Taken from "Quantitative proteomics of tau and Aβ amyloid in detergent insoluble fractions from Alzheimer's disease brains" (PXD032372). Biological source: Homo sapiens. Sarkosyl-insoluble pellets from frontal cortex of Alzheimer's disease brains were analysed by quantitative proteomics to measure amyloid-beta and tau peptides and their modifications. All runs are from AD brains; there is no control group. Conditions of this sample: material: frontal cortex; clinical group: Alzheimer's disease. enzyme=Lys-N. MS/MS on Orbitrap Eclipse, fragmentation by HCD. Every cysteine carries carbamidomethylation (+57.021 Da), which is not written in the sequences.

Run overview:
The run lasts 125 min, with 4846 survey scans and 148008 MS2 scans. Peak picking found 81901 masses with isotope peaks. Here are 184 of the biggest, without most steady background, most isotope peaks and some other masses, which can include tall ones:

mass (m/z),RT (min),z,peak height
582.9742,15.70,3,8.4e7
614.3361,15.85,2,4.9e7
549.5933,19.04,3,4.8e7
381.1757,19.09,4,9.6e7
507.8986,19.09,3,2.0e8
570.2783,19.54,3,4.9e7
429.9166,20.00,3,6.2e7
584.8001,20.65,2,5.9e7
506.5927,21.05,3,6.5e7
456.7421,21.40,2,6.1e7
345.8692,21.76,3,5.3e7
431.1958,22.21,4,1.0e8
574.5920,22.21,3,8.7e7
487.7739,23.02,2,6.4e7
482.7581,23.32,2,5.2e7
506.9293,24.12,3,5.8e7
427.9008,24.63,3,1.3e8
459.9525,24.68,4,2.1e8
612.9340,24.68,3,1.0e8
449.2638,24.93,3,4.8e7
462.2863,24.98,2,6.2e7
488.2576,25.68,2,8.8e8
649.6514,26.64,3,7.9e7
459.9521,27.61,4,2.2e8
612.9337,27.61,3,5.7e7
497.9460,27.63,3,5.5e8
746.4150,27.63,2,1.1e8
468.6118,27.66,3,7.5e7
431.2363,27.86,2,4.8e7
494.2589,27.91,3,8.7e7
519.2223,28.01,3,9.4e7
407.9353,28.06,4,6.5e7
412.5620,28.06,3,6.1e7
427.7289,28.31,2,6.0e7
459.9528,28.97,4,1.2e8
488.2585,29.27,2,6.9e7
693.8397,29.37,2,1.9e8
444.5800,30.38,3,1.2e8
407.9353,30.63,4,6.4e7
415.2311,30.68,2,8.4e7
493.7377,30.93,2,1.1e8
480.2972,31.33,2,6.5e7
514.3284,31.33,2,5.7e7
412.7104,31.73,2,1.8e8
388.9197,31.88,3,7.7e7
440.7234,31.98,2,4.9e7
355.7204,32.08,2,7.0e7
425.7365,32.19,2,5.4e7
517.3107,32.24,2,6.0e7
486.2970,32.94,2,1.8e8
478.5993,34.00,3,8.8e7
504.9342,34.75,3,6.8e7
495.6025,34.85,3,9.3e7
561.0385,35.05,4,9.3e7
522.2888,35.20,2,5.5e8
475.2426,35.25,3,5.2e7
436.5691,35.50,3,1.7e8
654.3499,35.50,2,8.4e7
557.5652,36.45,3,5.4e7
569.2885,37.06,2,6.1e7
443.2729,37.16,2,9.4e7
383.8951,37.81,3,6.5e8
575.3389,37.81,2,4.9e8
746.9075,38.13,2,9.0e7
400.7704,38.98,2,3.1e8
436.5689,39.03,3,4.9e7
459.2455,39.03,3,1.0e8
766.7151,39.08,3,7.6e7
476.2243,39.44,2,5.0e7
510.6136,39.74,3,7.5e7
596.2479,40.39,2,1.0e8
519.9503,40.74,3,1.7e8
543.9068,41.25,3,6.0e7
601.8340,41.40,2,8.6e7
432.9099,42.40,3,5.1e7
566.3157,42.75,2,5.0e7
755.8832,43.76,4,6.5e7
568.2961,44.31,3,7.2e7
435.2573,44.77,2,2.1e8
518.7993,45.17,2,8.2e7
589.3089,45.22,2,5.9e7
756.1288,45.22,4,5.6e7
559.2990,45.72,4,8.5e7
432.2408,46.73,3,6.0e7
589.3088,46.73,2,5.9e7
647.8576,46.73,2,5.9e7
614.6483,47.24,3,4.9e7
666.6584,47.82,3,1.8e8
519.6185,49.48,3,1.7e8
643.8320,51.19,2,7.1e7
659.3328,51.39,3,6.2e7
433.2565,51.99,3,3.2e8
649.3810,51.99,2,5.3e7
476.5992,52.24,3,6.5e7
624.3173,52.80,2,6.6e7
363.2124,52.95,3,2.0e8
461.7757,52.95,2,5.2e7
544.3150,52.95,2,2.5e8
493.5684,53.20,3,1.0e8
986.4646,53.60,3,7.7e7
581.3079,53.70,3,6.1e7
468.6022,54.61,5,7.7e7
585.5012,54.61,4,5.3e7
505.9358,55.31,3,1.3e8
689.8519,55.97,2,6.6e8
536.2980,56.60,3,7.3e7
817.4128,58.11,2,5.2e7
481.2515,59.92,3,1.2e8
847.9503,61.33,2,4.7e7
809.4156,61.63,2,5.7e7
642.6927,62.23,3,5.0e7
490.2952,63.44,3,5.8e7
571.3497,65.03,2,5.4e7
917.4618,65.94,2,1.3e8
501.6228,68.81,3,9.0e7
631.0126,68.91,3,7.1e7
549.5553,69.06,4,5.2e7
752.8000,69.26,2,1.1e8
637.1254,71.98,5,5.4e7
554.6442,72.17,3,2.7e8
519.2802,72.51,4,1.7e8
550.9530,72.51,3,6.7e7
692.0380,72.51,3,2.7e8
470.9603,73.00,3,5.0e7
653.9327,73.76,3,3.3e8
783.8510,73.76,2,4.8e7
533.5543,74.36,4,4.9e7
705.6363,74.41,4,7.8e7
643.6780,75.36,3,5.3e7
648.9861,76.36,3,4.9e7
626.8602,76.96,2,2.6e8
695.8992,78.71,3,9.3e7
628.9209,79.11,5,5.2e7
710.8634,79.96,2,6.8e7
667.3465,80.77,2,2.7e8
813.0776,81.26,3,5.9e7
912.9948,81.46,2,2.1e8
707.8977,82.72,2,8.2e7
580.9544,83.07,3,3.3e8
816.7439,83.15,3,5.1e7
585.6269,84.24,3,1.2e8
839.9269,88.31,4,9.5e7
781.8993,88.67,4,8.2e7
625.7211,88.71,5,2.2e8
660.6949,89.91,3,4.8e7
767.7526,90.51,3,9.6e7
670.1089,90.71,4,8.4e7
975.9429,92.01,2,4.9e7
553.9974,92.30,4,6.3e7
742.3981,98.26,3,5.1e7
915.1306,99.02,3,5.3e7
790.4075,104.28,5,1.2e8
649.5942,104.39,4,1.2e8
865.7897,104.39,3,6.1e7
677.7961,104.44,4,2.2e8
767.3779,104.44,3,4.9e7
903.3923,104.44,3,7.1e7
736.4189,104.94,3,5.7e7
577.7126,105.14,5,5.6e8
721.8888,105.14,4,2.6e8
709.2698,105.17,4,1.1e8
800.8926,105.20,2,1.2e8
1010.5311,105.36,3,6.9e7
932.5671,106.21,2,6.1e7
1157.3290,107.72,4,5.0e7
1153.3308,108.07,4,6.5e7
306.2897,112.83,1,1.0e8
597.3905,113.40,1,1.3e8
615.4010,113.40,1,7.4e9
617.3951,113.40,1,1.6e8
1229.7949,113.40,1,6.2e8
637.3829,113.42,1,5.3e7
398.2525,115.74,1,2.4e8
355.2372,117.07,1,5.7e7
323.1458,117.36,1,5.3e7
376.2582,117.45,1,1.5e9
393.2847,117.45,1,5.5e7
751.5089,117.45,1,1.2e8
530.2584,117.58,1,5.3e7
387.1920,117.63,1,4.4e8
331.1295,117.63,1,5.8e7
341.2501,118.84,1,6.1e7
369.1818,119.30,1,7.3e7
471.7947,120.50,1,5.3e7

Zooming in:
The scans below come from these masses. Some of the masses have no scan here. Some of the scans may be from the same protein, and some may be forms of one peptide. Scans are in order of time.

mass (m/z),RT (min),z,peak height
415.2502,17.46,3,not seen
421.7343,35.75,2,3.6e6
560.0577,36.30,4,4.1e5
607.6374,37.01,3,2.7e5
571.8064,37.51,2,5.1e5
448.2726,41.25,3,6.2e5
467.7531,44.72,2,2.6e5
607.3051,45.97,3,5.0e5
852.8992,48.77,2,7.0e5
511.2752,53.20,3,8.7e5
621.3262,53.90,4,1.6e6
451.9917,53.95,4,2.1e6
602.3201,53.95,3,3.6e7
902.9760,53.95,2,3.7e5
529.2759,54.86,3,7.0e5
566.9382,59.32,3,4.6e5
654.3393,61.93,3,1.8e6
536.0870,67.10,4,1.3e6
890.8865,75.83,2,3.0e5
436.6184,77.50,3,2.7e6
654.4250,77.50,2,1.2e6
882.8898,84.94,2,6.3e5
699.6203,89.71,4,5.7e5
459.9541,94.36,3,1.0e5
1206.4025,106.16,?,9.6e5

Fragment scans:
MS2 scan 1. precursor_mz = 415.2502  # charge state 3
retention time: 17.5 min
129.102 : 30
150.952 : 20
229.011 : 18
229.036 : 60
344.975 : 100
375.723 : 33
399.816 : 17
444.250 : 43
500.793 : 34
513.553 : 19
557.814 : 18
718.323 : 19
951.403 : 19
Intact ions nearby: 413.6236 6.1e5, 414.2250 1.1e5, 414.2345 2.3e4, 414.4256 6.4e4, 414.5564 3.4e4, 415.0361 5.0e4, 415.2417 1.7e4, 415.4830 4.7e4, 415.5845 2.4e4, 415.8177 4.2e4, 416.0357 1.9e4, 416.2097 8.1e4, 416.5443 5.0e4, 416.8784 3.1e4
Peak labels:
| m/z | ion |
|---|---|
| 375.723 | b6++ |
| 444.250 | b7++ |
| 500.793 | b8++ |
| 129.102 | y1-H2O+ |
Possible peptides:
1. KRRPPDHIPK [fair, 80%]
From: Afadin (AFDN, P55196), if the peptide is right

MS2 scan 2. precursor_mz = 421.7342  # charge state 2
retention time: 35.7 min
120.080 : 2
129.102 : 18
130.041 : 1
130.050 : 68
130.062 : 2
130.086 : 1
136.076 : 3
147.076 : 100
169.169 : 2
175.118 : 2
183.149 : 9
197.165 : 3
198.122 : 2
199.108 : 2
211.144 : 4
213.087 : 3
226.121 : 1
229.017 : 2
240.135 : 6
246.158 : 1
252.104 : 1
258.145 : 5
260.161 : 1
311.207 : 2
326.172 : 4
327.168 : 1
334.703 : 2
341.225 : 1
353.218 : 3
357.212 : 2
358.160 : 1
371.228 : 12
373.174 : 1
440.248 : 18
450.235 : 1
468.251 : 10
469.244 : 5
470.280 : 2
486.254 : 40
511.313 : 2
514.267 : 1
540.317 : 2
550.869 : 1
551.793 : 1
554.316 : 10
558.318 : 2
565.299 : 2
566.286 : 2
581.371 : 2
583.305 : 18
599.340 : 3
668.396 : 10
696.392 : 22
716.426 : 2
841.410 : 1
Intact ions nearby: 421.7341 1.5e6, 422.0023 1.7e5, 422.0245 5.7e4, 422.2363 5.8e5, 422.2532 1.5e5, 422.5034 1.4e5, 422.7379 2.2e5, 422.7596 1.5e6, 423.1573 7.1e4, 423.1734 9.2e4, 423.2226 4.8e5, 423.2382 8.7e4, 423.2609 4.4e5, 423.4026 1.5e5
Peak labels:
| m/z | ion |
|---|---|
| 147.076 | y1+ |
| 260.161 | y2+ |
| 357.212 | y3+ |
| 258.145 | b2+ |
| 371.228 | b3+ |
| 486.254 | b4+ |
| 583.305 | b5+ |
| 696.392 | b6+ |
| 130.050 | y1-NH3+ |
| 240.135 | b2-H2O+ |
| 353.218 | b3-H2O+ |
| 565.299 | b5-H2O+ |
| 566.286 | b5-NH3+ |
| 668.396 | a6+ |
| 183.149 | int PI-CO |
| 211.144 | int PI |
| 213.087 | int DP |
| 326.172 | int LDP |
| 358.160 | int ELD |
Possible peptides:
1. KELDPIQ [firm, 99%]
From: ATP synthase peripheral stalk subunit F6, mitochondrial (ATP5PF, P18859)

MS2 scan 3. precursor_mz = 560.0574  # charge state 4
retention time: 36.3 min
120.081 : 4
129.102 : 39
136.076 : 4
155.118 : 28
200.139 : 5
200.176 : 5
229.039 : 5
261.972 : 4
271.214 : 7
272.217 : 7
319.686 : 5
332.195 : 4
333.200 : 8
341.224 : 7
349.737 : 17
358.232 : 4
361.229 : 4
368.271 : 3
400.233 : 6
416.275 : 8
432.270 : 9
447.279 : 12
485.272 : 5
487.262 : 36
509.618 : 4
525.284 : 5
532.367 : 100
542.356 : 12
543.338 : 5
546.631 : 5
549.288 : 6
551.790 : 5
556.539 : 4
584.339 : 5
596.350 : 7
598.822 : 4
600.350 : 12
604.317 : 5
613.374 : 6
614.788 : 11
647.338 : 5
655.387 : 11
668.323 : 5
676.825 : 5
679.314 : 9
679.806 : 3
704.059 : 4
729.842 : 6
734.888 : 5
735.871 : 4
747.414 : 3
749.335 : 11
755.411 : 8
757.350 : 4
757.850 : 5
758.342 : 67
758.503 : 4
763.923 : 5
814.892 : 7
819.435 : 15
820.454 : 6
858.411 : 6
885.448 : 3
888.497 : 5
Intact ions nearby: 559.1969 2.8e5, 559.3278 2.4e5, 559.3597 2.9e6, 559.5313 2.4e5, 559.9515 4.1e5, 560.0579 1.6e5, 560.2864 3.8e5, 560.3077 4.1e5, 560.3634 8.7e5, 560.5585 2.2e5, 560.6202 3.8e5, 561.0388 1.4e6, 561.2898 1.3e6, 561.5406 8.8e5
Peak labels:
| m/z | ion |
|---|---|
| 400.233 | y4+ |
| 487.262 | y5+ |
| 600.350 | y6+ |
| 734.888 | y14++ |
| 584.339 | b5+ |
| 755.411 | b14++ |
| 819.435 | b15++ |
| 546.631 | b15+++ |
Possible peptides:
1. KNLLN(+0.98)GKGVRNQEGQISGARP [fair, 75%]
2. KN(+0.98)LLNGKGVRNQEGQISGARP [speculative, 10%]
Too few site-determining ions to place the modification firmly.
From: BTB/POZ domain-containing protein 8 (BTBD8, Q5XKL5)

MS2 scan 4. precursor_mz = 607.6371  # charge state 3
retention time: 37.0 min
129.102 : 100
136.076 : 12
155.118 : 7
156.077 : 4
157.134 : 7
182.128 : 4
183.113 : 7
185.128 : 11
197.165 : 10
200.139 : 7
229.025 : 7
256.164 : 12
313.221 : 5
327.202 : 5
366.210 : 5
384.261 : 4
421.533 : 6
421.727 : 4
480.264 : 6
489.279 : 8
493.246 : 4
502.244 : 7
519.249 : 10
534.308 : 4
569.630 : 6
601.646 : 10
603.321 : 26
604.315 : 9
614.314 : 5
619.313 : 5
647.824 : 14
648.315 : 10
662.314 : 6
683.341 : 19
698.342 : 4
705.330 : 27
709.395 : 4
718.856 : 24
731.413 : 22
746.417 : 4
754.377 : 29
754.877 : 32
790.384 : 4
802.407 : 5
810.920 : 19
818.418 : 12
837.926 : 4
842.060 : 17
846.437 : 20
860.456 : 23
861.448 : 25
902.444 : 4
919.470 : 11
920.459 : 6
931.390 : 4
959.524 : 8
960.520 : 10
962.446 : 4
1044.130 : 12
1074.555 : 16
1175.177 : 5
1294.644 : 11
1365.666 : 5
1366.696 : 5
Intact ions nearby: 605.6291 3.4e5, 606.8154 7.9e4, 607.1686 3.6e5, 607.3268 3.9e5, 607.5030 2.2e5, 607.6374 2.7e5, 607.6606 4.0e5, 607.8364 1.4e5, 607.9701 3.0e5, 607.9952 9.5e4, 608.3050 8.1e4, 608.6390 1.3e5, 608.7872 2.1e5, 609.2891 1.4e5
Peak labels:
| m/z | ion |
|---|---|
| 519.249 | y4+ |
| 705.330 | y5+ |
| 818.418 | y6+ |
| 919.470 | y7+ |
| 614.314 | b5+ |
| 902.444 | b7+ |
| 502.244 | b8++ |
| 493.246 | b8-H2O++ |
Possible peptides:
1. KLQEDCKTIWQESR [good, 90%]
From: 1-phosphatidylinositol 4,5-bisphosphate phosphodiesterase delta-1 (PLCD1, P51178)
Looks chimeric with: KALAAAGYDVEKNNSRI, 3+, precursor 607.33. Ions: b2+ 200.139, b3+ 313.221, b4+ 384.261, y4+ 489.279, y5+ 603.321, y6+ 731.413, b8+ 746.417, y7+ 860.456, b9+ 861.448, y8+ 959.524, b10+ 960.520, y9+ 1074.555, y11+ 1294.644, y12+ 1365.666

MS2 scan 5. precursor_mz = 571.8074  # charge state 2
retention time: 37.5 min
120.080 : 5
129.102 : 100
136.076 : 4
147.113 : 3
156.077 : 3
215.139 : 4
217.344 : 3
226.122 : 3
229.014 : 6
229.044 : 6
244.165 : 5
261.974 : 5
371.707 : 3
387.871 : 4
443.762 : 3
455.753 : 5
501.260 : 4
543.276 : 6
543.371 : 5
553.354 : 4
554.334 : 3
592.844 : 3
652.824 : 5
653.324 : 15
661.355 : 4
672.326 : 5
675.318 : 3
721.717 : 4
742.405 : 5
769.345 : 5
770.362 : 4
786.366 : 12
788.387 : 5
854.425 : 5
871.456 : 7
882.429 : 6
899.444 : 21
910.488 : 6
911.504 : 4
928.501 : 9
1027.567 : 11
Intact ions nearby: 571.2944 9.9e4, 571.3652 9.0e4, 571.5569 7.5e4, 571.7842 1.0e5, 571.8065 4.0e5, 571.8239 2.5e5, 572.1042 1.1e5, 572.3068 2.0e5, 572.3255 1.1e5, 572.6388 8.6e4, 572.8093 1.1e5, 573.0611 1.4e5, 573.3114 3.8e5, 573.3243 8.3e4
Peak labels:
| m/z | ion |
|---|---|
| 244.165 | y2+ |
| 543.276 | b5+ |
| 786.366 | b7+ |
| 899.444 | b8+ |
| 871.456 | a8+ |
Possible peptides:
1. KN(+0.98)GELENIKP [fair, 80%]
From: Platelet-activating factor acetylhydrolase IB subunit alpha2 (PAFAH1B2, P68402), if the peptide is right

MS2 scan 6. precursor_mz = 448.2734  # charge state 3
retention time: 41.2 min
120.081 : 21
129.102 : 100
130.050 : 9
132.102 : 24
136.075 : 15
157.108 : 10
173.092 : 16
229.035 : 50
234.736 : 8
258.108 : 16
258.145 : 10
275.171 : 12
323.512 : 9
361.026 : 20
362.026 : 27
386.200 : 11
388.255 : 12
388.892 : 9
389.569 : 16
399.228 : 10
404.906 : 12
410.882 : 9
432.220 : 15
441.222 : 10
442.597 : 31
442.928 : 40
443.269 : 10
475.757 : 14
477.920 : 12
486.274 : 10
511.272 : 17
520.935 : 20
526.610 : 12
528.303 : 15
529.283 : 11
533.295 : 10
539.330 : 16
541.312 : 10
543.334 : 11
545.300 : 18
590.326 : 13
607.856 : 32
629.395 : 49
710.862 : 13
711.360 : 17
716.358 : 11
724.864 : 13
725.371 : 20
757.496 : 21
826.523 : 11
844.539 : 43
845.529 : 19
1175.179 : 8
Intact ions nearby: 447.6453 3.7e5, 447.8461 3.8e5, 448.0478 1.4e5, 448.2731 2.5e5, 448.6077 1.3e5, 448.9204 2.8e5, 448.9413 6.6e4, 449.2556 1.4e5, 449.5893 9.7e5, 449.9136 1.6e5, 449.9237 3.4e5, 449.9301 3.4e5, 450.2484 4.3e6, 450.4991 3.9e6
Peak labels:
| m/z | ion |
|---|---|
| 132.102 | y1+ |
| 629.395 | y5+ |
| 757.496 | y6+ |
| 844.539 | y7+ |
| 543.334 | y10++ |
| 607.856 | y11++ |
| 258.145 | b2+ |
| 386.200 | b4+ |
| 826.523 | y7-H2O+ |
| 541.312 | b10-NH3++ |
| 442.597 | prec-NH3+++ |
| 258.108 | int EAG |
| 442.928 | prec-NH3+++ 13C |
Possible peptides:
1. KEAGISKDRILI [firm, 99%]
From: Transaldolase (TALDO1, P37837)

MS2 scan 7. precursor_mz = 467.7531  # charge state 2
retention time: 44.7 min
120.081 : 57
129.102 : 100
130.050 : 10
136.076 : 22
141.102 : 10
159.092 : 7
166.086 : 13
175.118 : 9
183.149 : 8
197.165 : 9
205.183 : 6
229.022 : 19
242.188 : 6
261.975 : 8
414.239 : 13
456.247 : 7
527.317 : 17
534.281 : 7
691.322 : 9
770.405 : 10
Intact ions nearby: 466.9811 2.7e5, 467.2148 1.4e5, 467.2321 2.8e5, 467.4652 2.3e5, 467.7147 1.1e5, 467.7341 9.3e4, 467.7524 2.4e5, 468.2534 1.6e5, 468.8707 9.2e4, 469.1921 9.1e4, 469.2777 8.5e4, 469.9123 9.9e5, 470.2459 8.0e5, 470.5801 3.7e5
Peak labels:
| m/z | ion |
|---|---|
| 166.086 | y1+ |
| 414.239 | b4+ |
| 527.317 | b5+ |
| 120.081 | F immonium |
Possible peptides:
1. KEGVIQNF [good, 90%]
From: Afadin (AFDN, P55196)

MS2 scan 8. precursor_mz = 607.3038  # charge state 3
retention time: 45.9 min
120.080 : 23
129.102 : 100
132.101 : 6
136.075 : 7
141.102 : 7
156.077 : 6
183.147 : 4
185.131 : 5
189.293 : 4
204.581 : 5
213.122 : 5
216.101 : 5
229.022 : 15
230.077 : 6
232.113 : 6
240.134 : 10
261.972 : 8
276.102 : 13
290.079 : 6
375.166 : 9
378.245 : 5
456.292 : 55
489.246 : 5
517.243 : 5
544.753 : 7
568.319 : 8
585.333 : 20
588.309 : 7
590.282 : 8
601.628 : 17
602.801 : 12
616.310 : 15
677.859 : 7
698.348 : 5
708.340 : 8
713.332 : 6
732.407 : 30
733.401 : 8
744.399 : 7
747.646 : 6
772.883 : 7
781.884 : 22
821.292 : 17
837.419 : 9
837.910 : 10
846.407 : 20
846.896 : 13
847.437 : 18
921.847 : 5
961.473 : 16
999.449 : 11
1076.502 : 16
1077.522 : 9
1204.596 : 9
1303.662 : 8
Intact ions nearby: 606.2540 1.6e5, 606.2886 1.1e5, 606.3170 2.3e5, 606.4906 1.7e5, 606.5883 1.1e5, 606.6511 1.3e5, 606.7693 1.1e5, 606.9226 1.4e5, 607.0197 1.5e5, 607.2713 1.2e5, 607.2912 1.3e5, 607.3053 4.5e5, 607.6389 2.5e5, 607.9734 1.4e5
Peak labels:
| m/z | ion |
|---|---|
| 132.101 | y1+ |
| 456.292 | y4+ |
| 585.333 | y5+ |
| 732.407 | y6+ |
| 847.437 | y7+ |
| 961.473 | y8+ |
| 1076.502 | y9+ |
| 1204.596 | y10+ |
| 602.801 | y10++ |
| 1303.662 | y11+ |
| 781.884 | y13++ |
| 846.407 | y14++ |
| 517.243 | b4+ |
| 616.310 | b5+ |
| 744.399 | b6+ |
| 544.753 | b9++ |
| 772.883 | y13-H2O++ |
| 240.134 | b2-H2O+ |
| 489.246 | a4+ |
| 601.628 | prec-NH3+++ |
| 230.077 | int DN |
| 290.079 | int EC |
| 120.080 | F immonium |
Possible peptides:
1. KECVVKDNDFEPRAL [firm, 99%]
From: Neuroendocrine convertase 1 (PCSK1, P29120)

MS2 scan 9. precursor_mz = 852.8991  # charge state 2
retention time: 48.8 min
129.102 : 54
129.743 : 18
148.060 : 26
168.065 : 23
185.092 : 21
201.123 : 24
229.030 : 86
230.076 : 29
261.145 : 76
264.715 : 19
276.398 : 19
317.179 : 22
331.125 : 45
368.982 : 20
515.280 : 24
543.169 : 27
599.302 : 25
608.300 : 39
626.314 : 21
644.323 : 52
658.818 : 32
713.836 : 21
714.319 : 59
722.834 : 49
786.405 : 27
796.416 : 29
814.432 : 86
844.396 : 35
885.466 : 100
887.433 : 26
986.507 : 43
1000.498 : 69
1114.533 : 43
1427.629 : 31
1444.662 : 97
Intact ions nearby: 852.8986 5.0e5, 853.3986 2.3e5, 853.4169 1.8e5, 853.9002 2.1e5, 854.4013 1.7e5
Peak labels:
| m/z | ion |
|---|---|
| 148.060 | y1+ |
| 261.145 | y2+ |
| 317.179 | b3+ |
| 515.280 | b5+ |
| 644.323 | b6+ |
| 814.432 | b8+ |
| 885.466 | b9+ |
| 1000.498 | b10+ |
| 1114.533 | b11+ |
| 608.300 | b12++ |
| 1444.662 | b14+ |
| 722.834 | b14++ |
| 626.314 | b6-H2O+ |
| 796.416 | b8-H2O+ |
| 599.302 | b12-H2O++ |
| 1427.629 | b14-NH3+ |
| 713.836 | b14-H2O++ |
| 714.319 | b14-NH3++ |
| 844.396 | prec-NH3++ |
| 185.092 | int SP |
| 230.076 | int DN |
| 331.125 | int DNT |
Possible peptides:
1. KTSPTEGLADNTNDLE [firm, 99%]
From: Plasma membrane calcium-transporting ATPase 3 (ATP2B3, Q16720)

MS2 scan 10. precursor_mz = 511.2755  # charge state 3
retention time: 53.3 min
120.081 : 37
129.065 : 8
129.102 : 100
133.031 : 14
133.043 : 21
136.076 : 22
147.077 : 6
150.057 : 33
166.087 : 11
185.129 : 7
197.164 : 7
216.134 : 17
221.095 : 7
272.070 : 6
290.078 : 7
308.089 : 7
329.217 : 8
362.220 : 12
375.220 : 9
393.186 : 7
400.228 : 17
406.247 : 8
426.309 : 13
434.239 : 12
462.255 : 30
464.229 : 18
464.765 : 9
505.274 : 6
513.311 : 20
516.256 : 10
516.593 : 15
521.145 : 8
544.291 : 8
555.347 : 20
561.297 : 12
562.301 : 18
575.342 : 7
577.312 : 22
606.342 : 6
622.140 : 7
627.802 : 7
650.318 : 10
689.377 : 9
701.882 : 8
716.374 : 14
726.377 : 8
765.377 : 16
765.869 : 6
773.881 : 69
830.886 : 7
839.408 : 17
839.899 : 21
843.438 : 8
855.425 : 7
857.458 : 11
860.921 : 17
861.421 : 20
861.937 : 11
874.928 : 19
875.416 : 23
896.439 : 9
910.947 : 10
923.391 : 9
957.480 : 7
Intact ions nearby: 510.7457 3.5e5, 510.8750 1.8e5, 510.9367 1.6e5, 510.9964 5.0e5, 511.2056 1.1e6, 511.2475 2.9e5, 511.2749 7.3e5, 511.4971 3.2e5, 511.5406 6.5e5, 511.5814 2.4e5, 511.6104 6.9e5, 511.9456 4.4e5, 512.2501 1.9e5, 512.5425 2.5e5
Peak labels:
| m/z | ion |
|---|---|
| 375.220 | y3+ |
| 462.255 | y4+ |
| 575.342 | y5+ |
| 689.377 | y6+ |
| 426.309 | b4+ |
| 555.347 | b5+ |
| 843.438 | b7+ |
| 957.480 | b8+ |
| 505.274 | prec-H2O+++ |
| 133.043 | C(cam) immonium |
Possible peptides:
1. KLALECQNISKLD [good, 90%]
From: BTB/POZ domain-containing protein 8 (BTBD8, Q5XKL5)

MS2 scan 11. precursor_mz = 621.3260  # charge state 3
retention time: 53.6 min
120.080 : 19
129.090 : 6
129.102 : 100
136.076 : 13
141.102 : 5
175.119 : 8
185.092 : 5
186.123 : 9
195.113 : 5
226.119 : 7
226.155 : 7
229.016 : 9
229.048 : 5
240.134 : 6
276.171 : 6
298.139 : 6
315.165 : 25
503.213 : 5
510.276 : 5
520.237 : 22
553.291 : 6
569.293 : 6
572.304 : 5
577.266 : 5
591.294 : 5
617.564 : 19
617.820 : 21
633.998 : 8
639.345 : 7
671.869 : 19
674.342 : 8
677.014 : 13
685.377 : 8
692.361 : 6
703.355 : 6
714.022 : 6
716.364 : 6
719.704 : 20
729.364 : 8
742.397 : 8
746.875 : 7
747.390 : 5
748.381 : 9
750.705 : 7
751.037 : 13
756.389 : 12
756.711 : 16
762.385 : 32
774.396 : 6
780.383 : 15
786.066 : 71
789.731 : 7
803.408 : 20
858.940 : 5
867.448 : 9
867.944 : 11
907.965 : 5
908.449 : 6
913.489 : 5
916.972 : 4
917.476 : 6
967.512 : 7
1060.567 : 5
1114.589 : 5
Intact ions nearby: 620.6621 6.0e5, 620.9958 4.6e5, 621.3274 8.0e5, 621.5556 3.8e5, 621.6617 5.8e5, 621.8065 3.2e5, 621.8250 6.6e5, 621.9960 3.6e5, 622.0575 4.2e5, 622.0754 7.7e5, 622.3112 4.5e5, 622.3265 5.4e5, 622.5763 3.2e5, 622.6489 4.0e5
Peak labels: no ion series assigned
Possible peptides: not identified

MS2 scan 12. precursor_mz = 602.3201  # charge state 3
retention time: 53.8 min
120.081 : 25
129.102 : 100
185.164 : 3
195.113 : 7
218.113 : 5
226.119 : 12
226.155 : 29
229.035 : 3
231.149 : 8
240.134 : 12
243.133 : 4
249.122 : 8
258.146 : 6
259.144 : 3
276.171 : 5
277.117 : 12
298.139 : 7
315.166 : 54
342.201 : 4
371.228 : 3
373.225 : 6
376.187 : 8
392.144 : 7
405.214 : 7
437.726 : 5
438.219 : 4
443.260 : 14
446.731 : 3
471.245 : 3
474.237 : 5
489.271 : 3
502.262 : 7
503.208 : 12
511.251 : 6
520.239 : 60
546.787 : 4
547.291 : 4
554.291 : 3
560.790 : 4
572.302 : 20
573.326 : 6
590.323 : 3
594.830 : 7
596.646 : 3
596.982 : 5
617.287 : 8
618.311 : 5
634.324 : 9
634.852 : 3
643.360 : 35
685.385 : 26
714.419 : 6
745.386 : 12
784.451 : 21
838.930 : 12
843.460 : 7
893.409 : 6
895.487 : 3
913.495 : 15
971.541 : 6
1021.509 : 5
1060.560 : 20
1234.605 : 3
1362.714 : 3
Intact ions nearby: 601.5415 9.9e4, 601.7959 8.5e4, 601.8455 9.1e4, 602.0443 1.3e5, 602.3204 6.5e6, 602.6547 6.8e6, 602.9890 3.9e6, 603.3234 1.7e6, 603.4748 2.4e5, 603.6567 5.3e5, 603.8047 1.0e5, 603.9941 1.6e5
Peak labels:
| m/z | ion |
|---|---|
| 218.113 | y2+ |
| 315.166 | y3+ |
| 443.260 | y4+ |
| 572.302 | y5+ |
| 685.385 | y6+ |
| 784.451 | y7+ |
| 913.495 | y8+ |
| 1060.560 | y9+ |
| 594.830 | y10++ |
| 643.360 | y11++ |
| 838.930 | y14++ |
| 276.171 | b2+ |
| 405.214 | b3+ |
| 520.239 | b4+ |
| 617.287 | b5+ |
| 745.386 | b6+ |
| 446.731 | b7++ |
| 1021.509 | b8+ |
| 511.251 | b8++ |
| 560.790 | b9++ |
| 298.139 | y3-NH3+ |
| 554.291 | y5-H2O+ |
| 895.487 | y8-H2O+ |
| 634.852 | y11-NH3++ |
| 259.144 | b2-NH3+ |
| 503.208 | b4-NH3+ |
| 437.726 | b7-H2O++ |
| 438.219 | b7-NH3++ |
| 596.646 | prec-NH3+++ |
| 226.119 | int PQ |
| 226.155 | int PK |
| 240.134 | int EK-H2O |
| 243.133 | int IE |
| 249.122 | int FE-CO |
| 258.146 | int EK |
| 277.117 | int FE |
| 342.201 | int EVI |
| 371.228 | int IEK |
| 373.225 | int PKF |
| 376.187 | int FEV |
| 392.144 | int FED |
| 471.245 | int EVIE |
| 489.271 | int FEVI |
| 502.262 | int PKFE |
| 714.419 | int PKFEVI |
| 120.081 | F immonium |
| 596.982 | prec-NH3+++ 13C |
Possible peptides:
1. KFEDPKFEVIEKPQA [firm, 99%]
From: ATP synthase peripheral stalk subunit F6, mitochondrial (ATP5PF, P18859)

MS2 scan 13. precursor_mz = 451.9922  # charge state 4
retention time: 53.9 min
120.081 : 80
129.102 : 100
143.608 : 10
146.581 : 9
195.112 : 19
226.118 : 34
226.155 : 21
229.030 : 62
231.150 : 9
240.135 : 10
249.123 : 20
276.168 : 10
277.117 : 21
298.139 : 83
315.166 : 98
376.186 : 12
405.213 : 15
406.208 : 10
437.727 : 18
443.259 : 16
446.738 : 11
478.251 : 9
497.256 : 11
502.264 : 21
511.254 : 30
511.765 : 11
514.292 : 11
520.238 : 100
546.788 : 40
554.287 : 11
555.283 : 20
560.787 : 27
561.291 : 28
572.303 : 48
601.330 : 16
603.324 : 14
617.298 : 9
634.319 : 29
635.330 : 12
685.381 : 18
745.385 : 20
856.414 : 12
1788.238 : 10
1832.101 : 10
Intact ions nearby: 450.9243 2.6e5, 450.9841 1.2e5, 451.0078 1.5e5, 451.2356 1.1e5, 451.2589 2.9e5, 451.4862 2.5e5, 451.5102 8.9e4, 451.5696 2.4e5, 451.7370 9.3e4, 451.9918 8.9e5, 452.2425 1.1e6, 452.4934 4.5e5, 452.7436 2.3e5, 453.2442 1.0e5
Same neutral mass as scan 12, in a different charge state and at about the same time. Shared peaks include scan 12's b6+, b7++, b8++, b9++, y3+, y4+, y5+ and y6+.
Peak labels:
| m/z | ion |
|---|---|
| 315.166 | y3+ |
| 443.259 | y4+ |
| 572.303 | y5+ |
| 685.381 | y6+ |
| 276.168 | b2+ |
| 405.213 | b3+ |
| 520.238 | b4+ |
| 617.298 | b5+ |
| 745.385 | b6+ |
| 446.738 | b7++ |
| 511.254 | b8++ |
| 560.787 | b9++ |
| 298.139 | y3-NH3+ |
| 554.287 | y5-H2O+ |
| 555.283 | y5-NH3+ |
| 437.727 | b7-H2O++ |
| 226.118 | int PQ |
| 226.155 | int PK |
| 249.123 | int FE-CO |
| 277.117 | int FE |
| 376.186 | int FEV |
| 502.264 | int PKFE |
| 601.330 | int PKFEV |
| 120.081 | F immonium |
| 561.291 | b9++ 13C |
Possible peptides:
1. KFEDPKFEVIEKPQA [firm, 99%]
From: ATP synthase peripheral stalk subunit F6, mitochondrial (ATP5PF, P18859)

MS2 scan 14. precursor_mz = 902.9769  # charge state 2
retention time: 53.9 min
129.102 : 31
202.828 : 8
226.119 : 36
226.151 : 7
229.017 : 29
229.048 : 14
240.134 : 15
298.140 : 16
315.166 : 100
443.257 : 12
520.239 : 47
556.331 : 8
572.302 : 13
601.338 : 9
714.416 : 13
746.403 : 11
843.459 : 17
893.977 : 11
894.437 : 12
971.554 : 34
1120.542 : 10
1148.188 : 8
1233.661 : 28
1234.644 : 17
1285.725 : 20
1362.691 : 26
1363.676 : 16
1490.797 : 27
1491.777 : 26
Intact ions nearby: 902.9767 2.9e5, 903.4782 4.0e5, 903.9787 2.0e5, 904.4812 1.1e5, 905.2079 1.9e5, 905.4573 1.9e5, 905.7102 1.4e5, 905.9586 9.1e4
Same neutral mass as scan 13, at another charge and at about the same time. Recurring here: scan 13's b4+, y3+, y4+ and y5+.
Peak labels:
| m/z | ion |
|---|---|
| 315.166 | y3+ |
| 443.257 | y4+ |
| 572.302 | y5+ |
| 1285.725 | y11+ |
| 520.239 | b4+ |
| 1233.661 | b10+ |
| 1362.691 | b11+ |
| 1490.797 | b12+ |
| 298.140 | y3-NH3+ |
| 893.977 | prec-H2O++ |
| 226.119 | int PQ |
| 714.416 | int PKFEVI |
Possible peptides:
1. KFEDPKFEVIEKPQA [good, 90%]
From: ATP synthase peripheral stalk subunit F6, mitochondrial (ATP5PF, P18859)

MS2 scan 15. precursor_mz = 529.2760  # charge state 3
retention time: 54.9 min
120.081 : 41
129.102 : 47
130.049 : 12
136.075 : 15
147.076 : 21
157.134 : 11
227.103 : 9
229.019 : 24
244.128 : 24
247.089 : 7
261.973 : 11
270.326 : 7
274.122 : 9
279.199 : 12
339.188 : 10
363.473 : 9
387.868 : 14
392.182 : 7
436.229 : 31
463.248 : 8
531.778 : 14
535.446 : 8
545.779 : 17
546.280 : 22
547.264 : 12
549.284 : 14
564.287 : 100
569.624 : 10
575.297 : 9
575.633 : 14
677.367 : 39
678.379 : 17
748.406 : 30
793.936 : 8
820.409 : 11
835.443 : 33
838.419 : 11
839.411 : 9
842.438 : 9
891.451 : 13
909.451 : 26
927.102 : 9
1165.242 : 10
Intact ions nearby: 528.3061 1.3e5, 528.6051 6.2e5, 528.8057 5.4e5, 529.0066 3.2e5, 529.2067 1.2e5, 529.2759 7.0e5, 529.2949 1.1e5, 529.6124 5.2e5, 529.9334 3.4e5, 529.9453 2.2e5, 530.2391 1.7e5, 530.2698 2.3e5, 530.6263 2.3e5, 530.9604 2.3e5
Peak labels:
| m/z | ion |
|---|---|
| 436.229 | y3+ |
| 564.287 | y4+ |
| 677.367 | y5+ |
| 339.188 | y5++ |
| 748.406 | y6+ |
| 835.443 | y7+ |
| 549.284 | b4+ |
| 838.419 | b7+ |
| 909.451 | b8+ |
| 546.280 | y4-H2O+ |
| 547.264 | y4-NH3+ |
| 820.409 | b7-H2O+ |
| 891.451 | b8-H2O+ |
| 274.122 | int IC |
| 120.081 | F immonium |
Possible peptides:
1. KFICTTSAIQNRF [firm, 99%]
From: ATP-citrate synthase (ACLY, P53396)

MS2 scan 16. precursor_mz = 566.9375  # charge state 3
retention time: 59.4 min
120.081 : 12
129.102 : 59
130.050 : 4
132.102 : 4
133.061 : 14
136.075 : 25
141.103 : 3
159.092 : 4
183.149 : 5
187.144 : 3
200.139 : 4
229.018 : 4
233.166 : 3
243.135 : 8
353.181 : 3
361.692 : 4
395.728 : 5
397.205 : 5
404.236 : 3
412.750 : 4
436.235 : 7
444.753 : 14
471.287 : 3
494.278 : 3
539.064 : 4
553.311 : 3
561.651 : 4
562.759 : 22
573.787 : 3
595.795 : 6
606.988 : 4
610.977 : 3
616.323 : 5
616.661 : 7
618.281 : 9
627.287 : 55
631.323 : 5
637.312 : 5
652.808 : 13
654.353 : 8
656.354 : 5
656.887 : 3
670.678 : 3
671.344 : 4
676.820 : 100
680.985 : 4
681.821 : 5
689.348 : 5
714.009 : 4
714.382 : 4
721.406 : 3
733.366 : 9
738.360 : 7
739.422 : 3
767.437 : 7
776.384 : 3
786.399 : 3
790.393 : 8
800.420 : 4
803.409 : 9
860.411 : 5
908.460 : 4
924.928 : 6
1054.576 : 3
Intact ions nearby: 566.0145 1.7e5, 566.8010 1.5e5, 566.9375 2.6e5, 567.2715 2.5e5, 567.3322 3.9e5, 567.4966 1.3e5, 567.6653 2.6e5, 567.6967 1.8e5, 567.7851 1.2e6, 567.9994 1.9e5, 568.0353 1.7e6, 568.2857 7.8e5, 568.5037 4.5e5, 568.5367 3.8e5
Peak labels:
| m/z | ion |
|---|---|
| 133.061 | y1+ |
| 494.278 | b4+ |
| 631.323 | b5+ |
| 595.795 | b9++ |
| 652.808 | b10++ |
| 120.081 | F immonium |
| 136.075 | Y immonium |
| 159.092 | W immonium |
Possible peptides:
1. KLDHHPEWFNVYN [good, 90%]
From: Pterin-4-alpha-carbinolamine dehydratase (PCBD1, P61457)

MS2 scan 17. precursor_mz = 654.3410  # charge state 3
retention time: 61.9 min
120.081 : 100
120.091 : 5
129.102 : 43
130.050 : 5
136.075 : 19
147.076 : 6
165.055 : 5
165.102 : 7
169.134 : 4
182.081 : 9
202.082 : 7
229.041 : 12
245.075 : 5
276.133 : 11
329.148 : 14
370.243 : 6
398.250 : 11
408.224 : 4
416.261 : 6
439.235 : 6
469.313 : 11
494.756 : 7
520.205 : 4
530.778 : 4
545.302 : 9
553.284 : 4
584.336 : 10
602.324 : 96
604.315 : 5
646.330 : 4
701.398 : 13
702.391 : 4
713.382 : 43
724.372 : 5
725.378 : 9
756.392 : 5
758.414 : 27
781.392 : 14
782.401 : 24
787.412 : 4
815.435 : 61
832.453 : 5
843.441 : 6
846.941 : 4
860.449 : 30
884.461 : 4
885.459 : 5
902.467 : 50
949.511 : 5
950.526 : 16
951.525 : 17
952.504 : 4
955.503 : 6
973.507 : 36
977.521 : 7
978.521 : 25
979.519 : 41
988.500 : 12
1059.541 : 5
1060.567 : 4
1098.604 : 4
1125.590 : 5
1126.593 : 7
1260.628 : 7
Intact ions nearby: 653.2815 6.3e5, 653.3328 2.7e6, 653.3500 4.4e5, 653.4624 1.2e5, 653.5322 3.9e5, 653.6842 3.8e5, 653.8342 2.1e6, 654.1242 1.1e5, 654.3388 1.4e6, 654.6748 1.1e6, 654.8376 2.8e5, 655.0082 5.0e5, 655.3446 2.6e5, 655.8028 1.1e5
Peak labels:
| m/z | ion |
|---|---|
| 147.076 | y1+ |
| 416.261 | y3+ |
| 545.302 | y4+ |
| 602.324 | y5+ |
| 701.398 | y6+ |
| 758.414 | y7+ |
| 815.435 | y8+ |
| 408.224 | y8++ |
| 902.467 | y9+ |
| 973.507 | y10+ |
| 370.243 | b3+ |
| 469.313 | b4+ |
| 584.336 | b5+ |
| 713.382 | b6+ |
| 860.449 | b7+ |
| 988.500 | b8+ |
| 494.756 | b8++ |
| 1059.541 | b9+ |
| 1260.628 | b12+ |
| 130.050 | y1-NH3+ |
| 398.250 | y3-H2O+ |
| 884.461 | y9-H2O+ |
| 955.503 | y10-H2O+ |
| 120.081 | b2-H2O++ |
| 832.453 | a7+ |
| 202.082 | int SGG |
| 245.075 | int DE |
| 276.133 | int FQ |
| 520.205 | int DEFQ |
Possible peptides:
1. KQLVDEFQASGGVGERLQ [firm, 99%]
From: Carnitine O-acetyltransferase (CRAT, P43155)

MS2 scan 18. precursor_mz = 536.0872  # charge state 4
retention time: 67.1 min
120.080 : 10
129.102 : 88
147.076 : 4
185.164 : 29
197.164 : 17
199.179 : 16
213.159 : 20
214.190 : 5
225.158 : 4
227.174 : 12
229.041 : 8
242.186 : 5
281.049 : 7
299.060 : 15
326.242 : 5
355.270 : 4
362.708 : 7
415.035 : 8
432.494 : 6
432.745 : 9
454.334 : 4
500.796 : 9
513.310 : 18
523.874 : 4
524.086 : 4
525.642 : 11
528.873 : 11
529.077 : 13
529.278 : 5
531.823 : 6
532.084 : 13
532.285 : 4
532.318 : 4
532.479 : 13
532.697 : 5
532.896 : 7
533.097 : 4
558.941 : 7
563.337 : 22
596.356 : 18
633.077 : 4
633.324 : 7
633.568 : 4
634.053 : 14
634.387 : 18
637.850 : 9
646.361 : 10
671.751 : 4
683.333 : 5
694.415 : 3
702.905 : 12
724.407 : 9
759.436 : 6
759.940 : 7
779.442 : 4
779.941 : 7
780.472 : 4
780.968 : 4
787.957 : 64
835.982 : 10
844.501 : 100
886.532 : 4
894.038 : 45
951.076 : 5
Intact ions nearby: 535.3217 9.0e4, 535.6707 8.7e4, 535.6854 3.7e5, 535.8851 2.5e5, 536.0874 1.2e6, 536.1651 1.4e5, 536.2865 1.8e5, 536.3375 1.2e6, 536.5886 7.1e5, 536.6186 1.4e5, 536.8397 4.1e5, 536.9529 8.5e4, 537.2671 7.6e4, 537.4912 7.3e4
Peak labels:
| m/z | ion |
|---|---|
| 147.076 | y1+ |
| 513.310 | y4+ |
| 724.407 | y6+ |
| 362.708 | y6++ |
| 646.361 | y11++ |
| 702.905 | y12++ |
| 759.436 | y13++ |
| 787.957 | y14++ |
| 525.642 | y14+++ |
| 844.501 | y15++ |
| 563.337 | y15+++ |
| 894.038 | y16++ |
| 596.356 | y16+++ |
| 634.053 | y17+++ |
| 671.751 | y18+++ |
| 242.186 | b2+ |
| 355.270 | b3+ |
| 454.334 | b4+ |
| 637.850 | y11-NH3++ |
| 779.442 | y14-NH3++ |
| 835.982 | y15-NH3++ |
| 225.158 | b2-NH3+ |
| 214.190 | a2+ |
| 531.823 | prec-NH3++++ |
| 185.164 | int IV-CO |
| 199.179 | int II-CO |
| 213.159 | int IV |
| 227.174 | int II |
| 326.242 | int IIV |
| 634.387 | y17+++ 13C |
| 759.940 | y13++ 13C |
| 779.941 | y14-NH3++ 13C |
Possible peptides:
1. KIIVLGLLPRGEKPNPLRQ [firm, 99%]
From: Platelet-activating factor acetylhydrolase IB subunit alpha2 (PAFAH1B2, P68402)

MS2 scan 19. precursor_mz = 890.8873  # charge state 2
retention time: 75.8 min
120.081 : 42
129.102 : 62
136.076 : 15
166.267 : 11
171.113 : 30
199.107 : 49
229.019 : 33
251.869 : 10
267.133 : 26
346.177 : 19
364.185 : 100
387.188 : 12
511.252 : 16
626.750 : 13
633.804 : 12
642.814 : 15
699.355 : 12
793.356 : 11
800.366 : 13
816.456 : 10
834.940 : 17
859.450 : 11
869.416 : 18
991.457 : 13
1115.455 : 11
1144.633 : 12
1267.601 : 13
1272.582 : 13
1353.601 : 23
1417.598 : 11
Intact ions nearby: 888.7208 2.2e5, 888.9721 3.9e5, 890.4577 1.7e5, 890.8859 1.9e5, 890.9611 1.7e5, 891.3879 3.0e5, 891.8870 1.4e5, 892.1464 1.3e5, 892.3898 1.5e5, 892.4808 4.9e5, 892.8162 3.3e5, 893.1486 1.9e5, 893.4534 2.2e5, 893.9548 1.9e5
Peak labels:
| m/z | ion |
|---|---|
| 267.133 | y2+ |
| 364.185 | y3+ |
| 511.252 | y4+ |
| 793.356 | b7+ |
| 1417.598 | b12+ |
| 346.177 | y3-H2O+ |
| 626.750 | b11-H2O++ |
| 120.081 | F immonium |
Possible peptides:
1. KQM(+15.99)FGNADM(+15.99)NTFPTF [good, 90%]
From: ATP synthase peripheral stalk subunit F6, mitochondrial (ATP5PF, P18859)

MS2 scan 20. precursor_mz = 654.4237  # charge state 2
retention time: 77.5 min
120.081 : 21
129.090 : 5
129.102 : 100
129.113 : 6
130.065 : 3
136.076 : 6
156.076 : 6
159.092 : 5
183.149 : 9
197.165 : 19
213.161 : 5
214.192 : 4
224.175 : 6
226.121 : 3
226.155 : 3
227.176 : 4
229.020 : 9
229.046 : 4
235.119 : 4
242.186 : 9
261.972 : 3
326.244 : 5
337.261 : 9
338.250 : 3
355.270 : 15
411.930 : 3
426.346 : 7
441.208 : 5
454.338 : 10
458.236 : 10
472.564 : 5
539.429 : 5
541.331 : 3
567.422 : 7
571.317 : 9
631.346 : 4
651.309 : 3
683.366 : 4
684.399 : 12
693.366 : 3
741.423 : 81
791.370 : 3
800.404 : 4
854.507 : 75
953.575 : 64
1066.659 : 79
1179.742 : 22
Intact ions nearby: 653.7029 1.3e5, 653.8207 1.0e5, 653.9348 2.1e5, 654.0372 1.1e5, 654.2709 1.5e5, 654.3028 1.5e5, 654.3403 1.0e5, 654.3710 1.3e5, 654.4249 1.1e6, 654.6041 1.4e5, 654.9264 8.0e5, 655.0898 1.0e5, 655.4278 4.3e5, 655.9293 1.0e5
Against scan 18, this peptide measures about 833.49 Da lighter. Recurring here: that scan's b2+, b3+ and b4+.
Peak labels:
| m/z | ion |
|---|---|
| 458.236 | y4+ |
| 571.317 | y5+ |
| 684.399 | y6+ |
| 741.423 | y7+ |
| 854.507 | y8+ |
| 953.575 | y9+ |
| 1066.659 | y10+ |
| 1179.742 | y11+ |
| 242.186 | b2+ |
| 355.270 | b3+ |
| 454.338 | b4+ |
| 567.422 | b5+ |
| 441.208 | y4-NH3+ |
| 224.175 | b2-H2O+ |
| 337.261 | b3-H2O+ |
| 214.192 | a2+ |
| 426.346 | a4+ |
| 539.429 | a5+ |
| 213.161 | int IV |
| 227.176 | int II |
| 326.244 | int IIV |
| 129.113 | R immonium |
Possible peptides:
1. KIIVLGLLPRGE [firm, 99%]
From: Platelet-activating factor acetylhydrolase IB subunit alpha2 (PAFAH1B2, P68402)

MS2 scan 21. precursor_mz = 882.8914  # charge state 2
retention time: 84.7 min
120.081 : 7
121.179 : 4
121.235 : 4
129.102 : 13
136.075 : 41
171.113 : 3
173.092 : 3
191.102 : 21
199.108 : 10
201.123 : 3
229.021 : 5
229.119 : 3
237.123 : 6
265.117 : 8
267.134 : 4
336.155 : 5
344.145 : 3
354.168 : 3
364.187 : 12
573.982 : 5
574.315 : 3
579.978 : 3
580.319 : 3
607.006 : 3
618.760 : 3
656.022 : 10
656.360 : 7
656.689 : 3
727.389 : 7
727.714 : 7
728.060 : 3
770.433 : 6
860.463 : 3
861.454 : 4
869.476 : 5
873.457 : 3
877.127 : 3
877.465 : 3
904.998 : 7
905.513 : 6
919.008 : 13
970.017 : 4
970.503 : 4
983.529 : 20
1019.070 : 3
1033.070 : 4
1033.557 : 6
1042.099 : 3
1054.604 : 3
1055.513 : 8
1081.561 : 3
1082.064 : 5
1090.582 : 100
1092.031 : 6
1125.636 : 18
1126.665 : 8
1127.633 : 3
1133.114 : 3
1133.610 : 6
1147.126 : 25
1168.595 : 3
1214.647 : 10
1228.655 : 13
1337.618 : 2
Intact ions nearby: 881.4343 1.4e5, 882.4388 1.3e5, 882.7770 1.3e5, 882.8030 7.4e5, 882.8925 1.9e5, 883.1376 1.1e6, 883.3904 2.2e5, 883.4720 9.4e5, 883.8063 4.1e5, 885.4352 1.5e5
Peak labels:
| m/z | ion |
|---|---|
| 267.134 | y2+ |
| 364.187 | y3+ |
| 618.760 | b11-H2O++ |
| 120.081 | F immonium |
Possible peptides:
1. KQMFGNADM(+15.99)NTFPTF [speculative, 35%]
2. KQM(+15.99)FGNADMNTFPTF [speculative, 15%]
3. KLRCM(+15.99)RESCSSSFT [speculative, 15%]
From: ATP synthase peripheral stalk subunit F6, mitochondrial (ATP5PF, P18859), if the peptide is right

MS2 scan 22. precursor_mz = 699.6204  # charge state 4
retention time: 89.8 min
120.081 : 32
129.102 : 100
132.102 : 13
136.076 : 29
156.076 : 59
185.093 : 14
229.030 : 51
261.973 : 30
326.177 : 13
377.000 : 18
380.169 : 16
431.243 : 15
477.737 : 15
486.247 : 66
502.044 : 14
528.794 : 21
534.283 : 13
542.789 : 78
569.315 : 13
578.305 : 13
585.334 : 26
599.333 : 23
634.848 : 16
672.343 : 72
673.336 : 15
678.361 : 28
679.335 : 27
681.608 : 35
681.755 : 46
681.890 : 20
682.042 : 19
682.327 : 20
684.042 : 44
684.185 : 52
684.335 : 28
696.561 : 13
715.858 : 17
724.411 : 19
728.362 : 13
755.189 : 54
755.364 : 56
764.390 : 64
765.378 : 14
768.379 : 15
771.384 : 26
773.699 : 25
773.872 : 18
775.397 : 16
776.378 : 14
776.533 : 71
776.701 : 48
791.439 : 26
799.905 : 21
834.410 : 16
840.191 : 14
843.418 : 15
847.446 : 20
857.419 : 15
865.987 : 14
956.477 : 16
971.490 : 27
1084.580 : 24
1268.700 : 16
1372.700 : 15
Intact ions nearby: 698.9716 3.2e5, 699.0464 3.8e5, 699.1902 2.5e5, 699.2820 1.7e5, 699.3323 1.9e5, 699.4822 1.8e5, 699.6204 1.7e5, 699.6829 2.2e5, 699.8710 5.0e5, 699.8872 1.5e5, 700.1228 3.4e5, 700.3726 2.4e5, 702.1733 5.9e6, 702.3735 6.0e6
Peak labels:
| m/z | ion |
|---|---|
| 156.076 | y1+ |
| 326.177 | y3+ |
| 724.411 | y6+ |
| 431.243 | y7++ |
| 672.343 | y12++ |
| 715.858 | y13++ |
| 764.390 | y14++ |
| 799.905 | y15++ |
| 971.490 | b8+ |
| 486.247 | b8++ |
| 1084.580 | b9+ |
| 542.789 | b9++ |
| 599.333 | b10++ |
| 1268.700 | b11+ |
| 634.848 | b11++ |
| 847.446 | y16-H2O++ |
| 477.737 | b8-NH3++ |
| 534.283 | b9-NH3++ |
Possible peptides:
1. KDQRNTLDLIAPSPADAQHWVLGLH [good, 90%]
From: 1-phosphatidylinositol 4,5-bisphosphate phosphodiesterase delta-1 (PLCD1, P51178)

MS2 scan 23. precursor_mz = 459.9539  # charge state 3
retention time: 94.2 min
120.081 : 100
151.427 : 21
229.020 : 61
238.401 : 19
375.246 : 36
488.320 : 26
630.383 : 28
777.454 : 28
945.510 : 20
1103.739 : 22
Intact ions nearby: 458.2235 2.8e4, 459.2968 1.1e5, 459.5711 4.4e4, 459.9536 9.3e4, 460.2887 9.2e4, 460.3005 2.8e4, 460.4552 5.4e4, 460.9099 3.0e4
Peak labels:
| m/z | ion |
|---|---|
| 630.383 | y6+ |
| 777.454 | y7+ |
| 488.320 | b4+ |
| 120.081 | F immonium |
Possible peptides:
1. KLFVLFGAEILK [good, 90%]
From: Transaldolase (TALDO1, P37837)

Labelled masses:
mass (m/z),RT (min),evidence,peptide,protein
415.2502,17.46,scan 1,KRRPPDHIPK (uncertain),"AFDN, if the peptide is right"
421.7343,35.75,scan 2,KELDPIQ,ATP5PF
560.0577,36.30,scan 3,KNLLN(+0.98)GKGVRNQEGQISGARP (site uncertain),BTBD8
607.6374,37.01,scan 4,KLQEDCKTIWQESR,PLCD1
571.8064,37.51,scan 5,KN(+0.98)GELENIKP (uncertain),"PAFAH1B2, if the peptide is right"
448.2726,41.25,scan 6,KEAGISKDRILI,TALDO1
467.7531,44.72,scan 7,KEGVIQNF,AFDN
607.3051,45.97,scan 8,KECVVKDNDFEPRAL,PCSK1
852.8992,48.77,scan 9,KTSPTEGLADNTNDLE,ATP2B3
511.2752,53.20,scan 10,KLALECQNISKLD,BTBD8
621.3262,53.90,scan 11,unknown,-
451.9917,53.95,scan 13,KFEDPKFEVIEKPQA,ATP5PF
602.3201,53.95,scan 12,KFEDPKFEVIEKPQA,ATP5PF
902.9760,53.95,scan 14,KFEDPKFEVIEKPQA,ATP5PF
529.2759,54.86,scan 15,KFICTTSAIQNRF,ACLY
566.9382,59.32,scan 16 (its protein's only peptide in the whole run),KLDHHPEWFNVYN,PCBD1 (rests on one peptide)
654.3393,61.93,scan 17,KQLVDEFQASGGVGERLQ,CRAT
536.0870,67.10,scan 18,KIIVLGLLPRGEKPNPLRQ,PAFAH1B2
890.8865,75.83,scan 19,KQM(+15.99)FGNADM(+15.99)NTFPTF,ATP5PF
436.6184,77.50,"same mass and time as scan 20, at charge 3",KIIVLGLLPRGE,PAFAH1B2
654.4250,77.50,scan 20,KIIVLGLLPRGE,PAFAH1B2
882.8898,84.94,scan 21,KQMFGNADM(+15.99)NTFPTF (only a guess),"ATP5PF, if the peptide is right"
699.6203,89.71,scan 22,KDQRNTLDLIAPSPADAQHWVLGLH,PLCD1
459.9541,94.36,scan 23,KLFVLFGAEILK,TALDO1
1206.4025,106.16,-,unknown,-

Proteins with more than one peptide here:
- Scans 2, 12, 13, 14 and 19: 3 peptides of ATP synthase peripheral stalk subunit F6, mitochondrial (ATP5PF, P18859). These scans cover residues 34-40 and 79-108 of its 108 residues. Scan 21 may belong here too.
- Scans 3 and 10: 2 peptides of BTB/POZ domain-containing protein 8 (BTBD8, Q5XKL5). These scans cover residues 673-693 and 1023-1035 of its 1792 residues.
- Scans 4 and 22: 2 peptides of 1-phosphatidylinositol 4,5-bisphosphate phosphodiesterase delta-1 (PLCD1, P51178). These scans cover residues 43-56 and 102-126 of its 756 residues.
- Scans 6 and 23: 2 peptides of Transaldolase (TALDO1, P37837). These scans cover residues 86-97 and 130-141 of its 337 residues.
- Scans 18 and 20: 2 peptides of Platelet-activating factor acetylhydrolase IB subunit alpha2 (PAFAH1B2, P68402). These scans cover residues 133-151 of its 229 residues. Scan 5 may belong here too.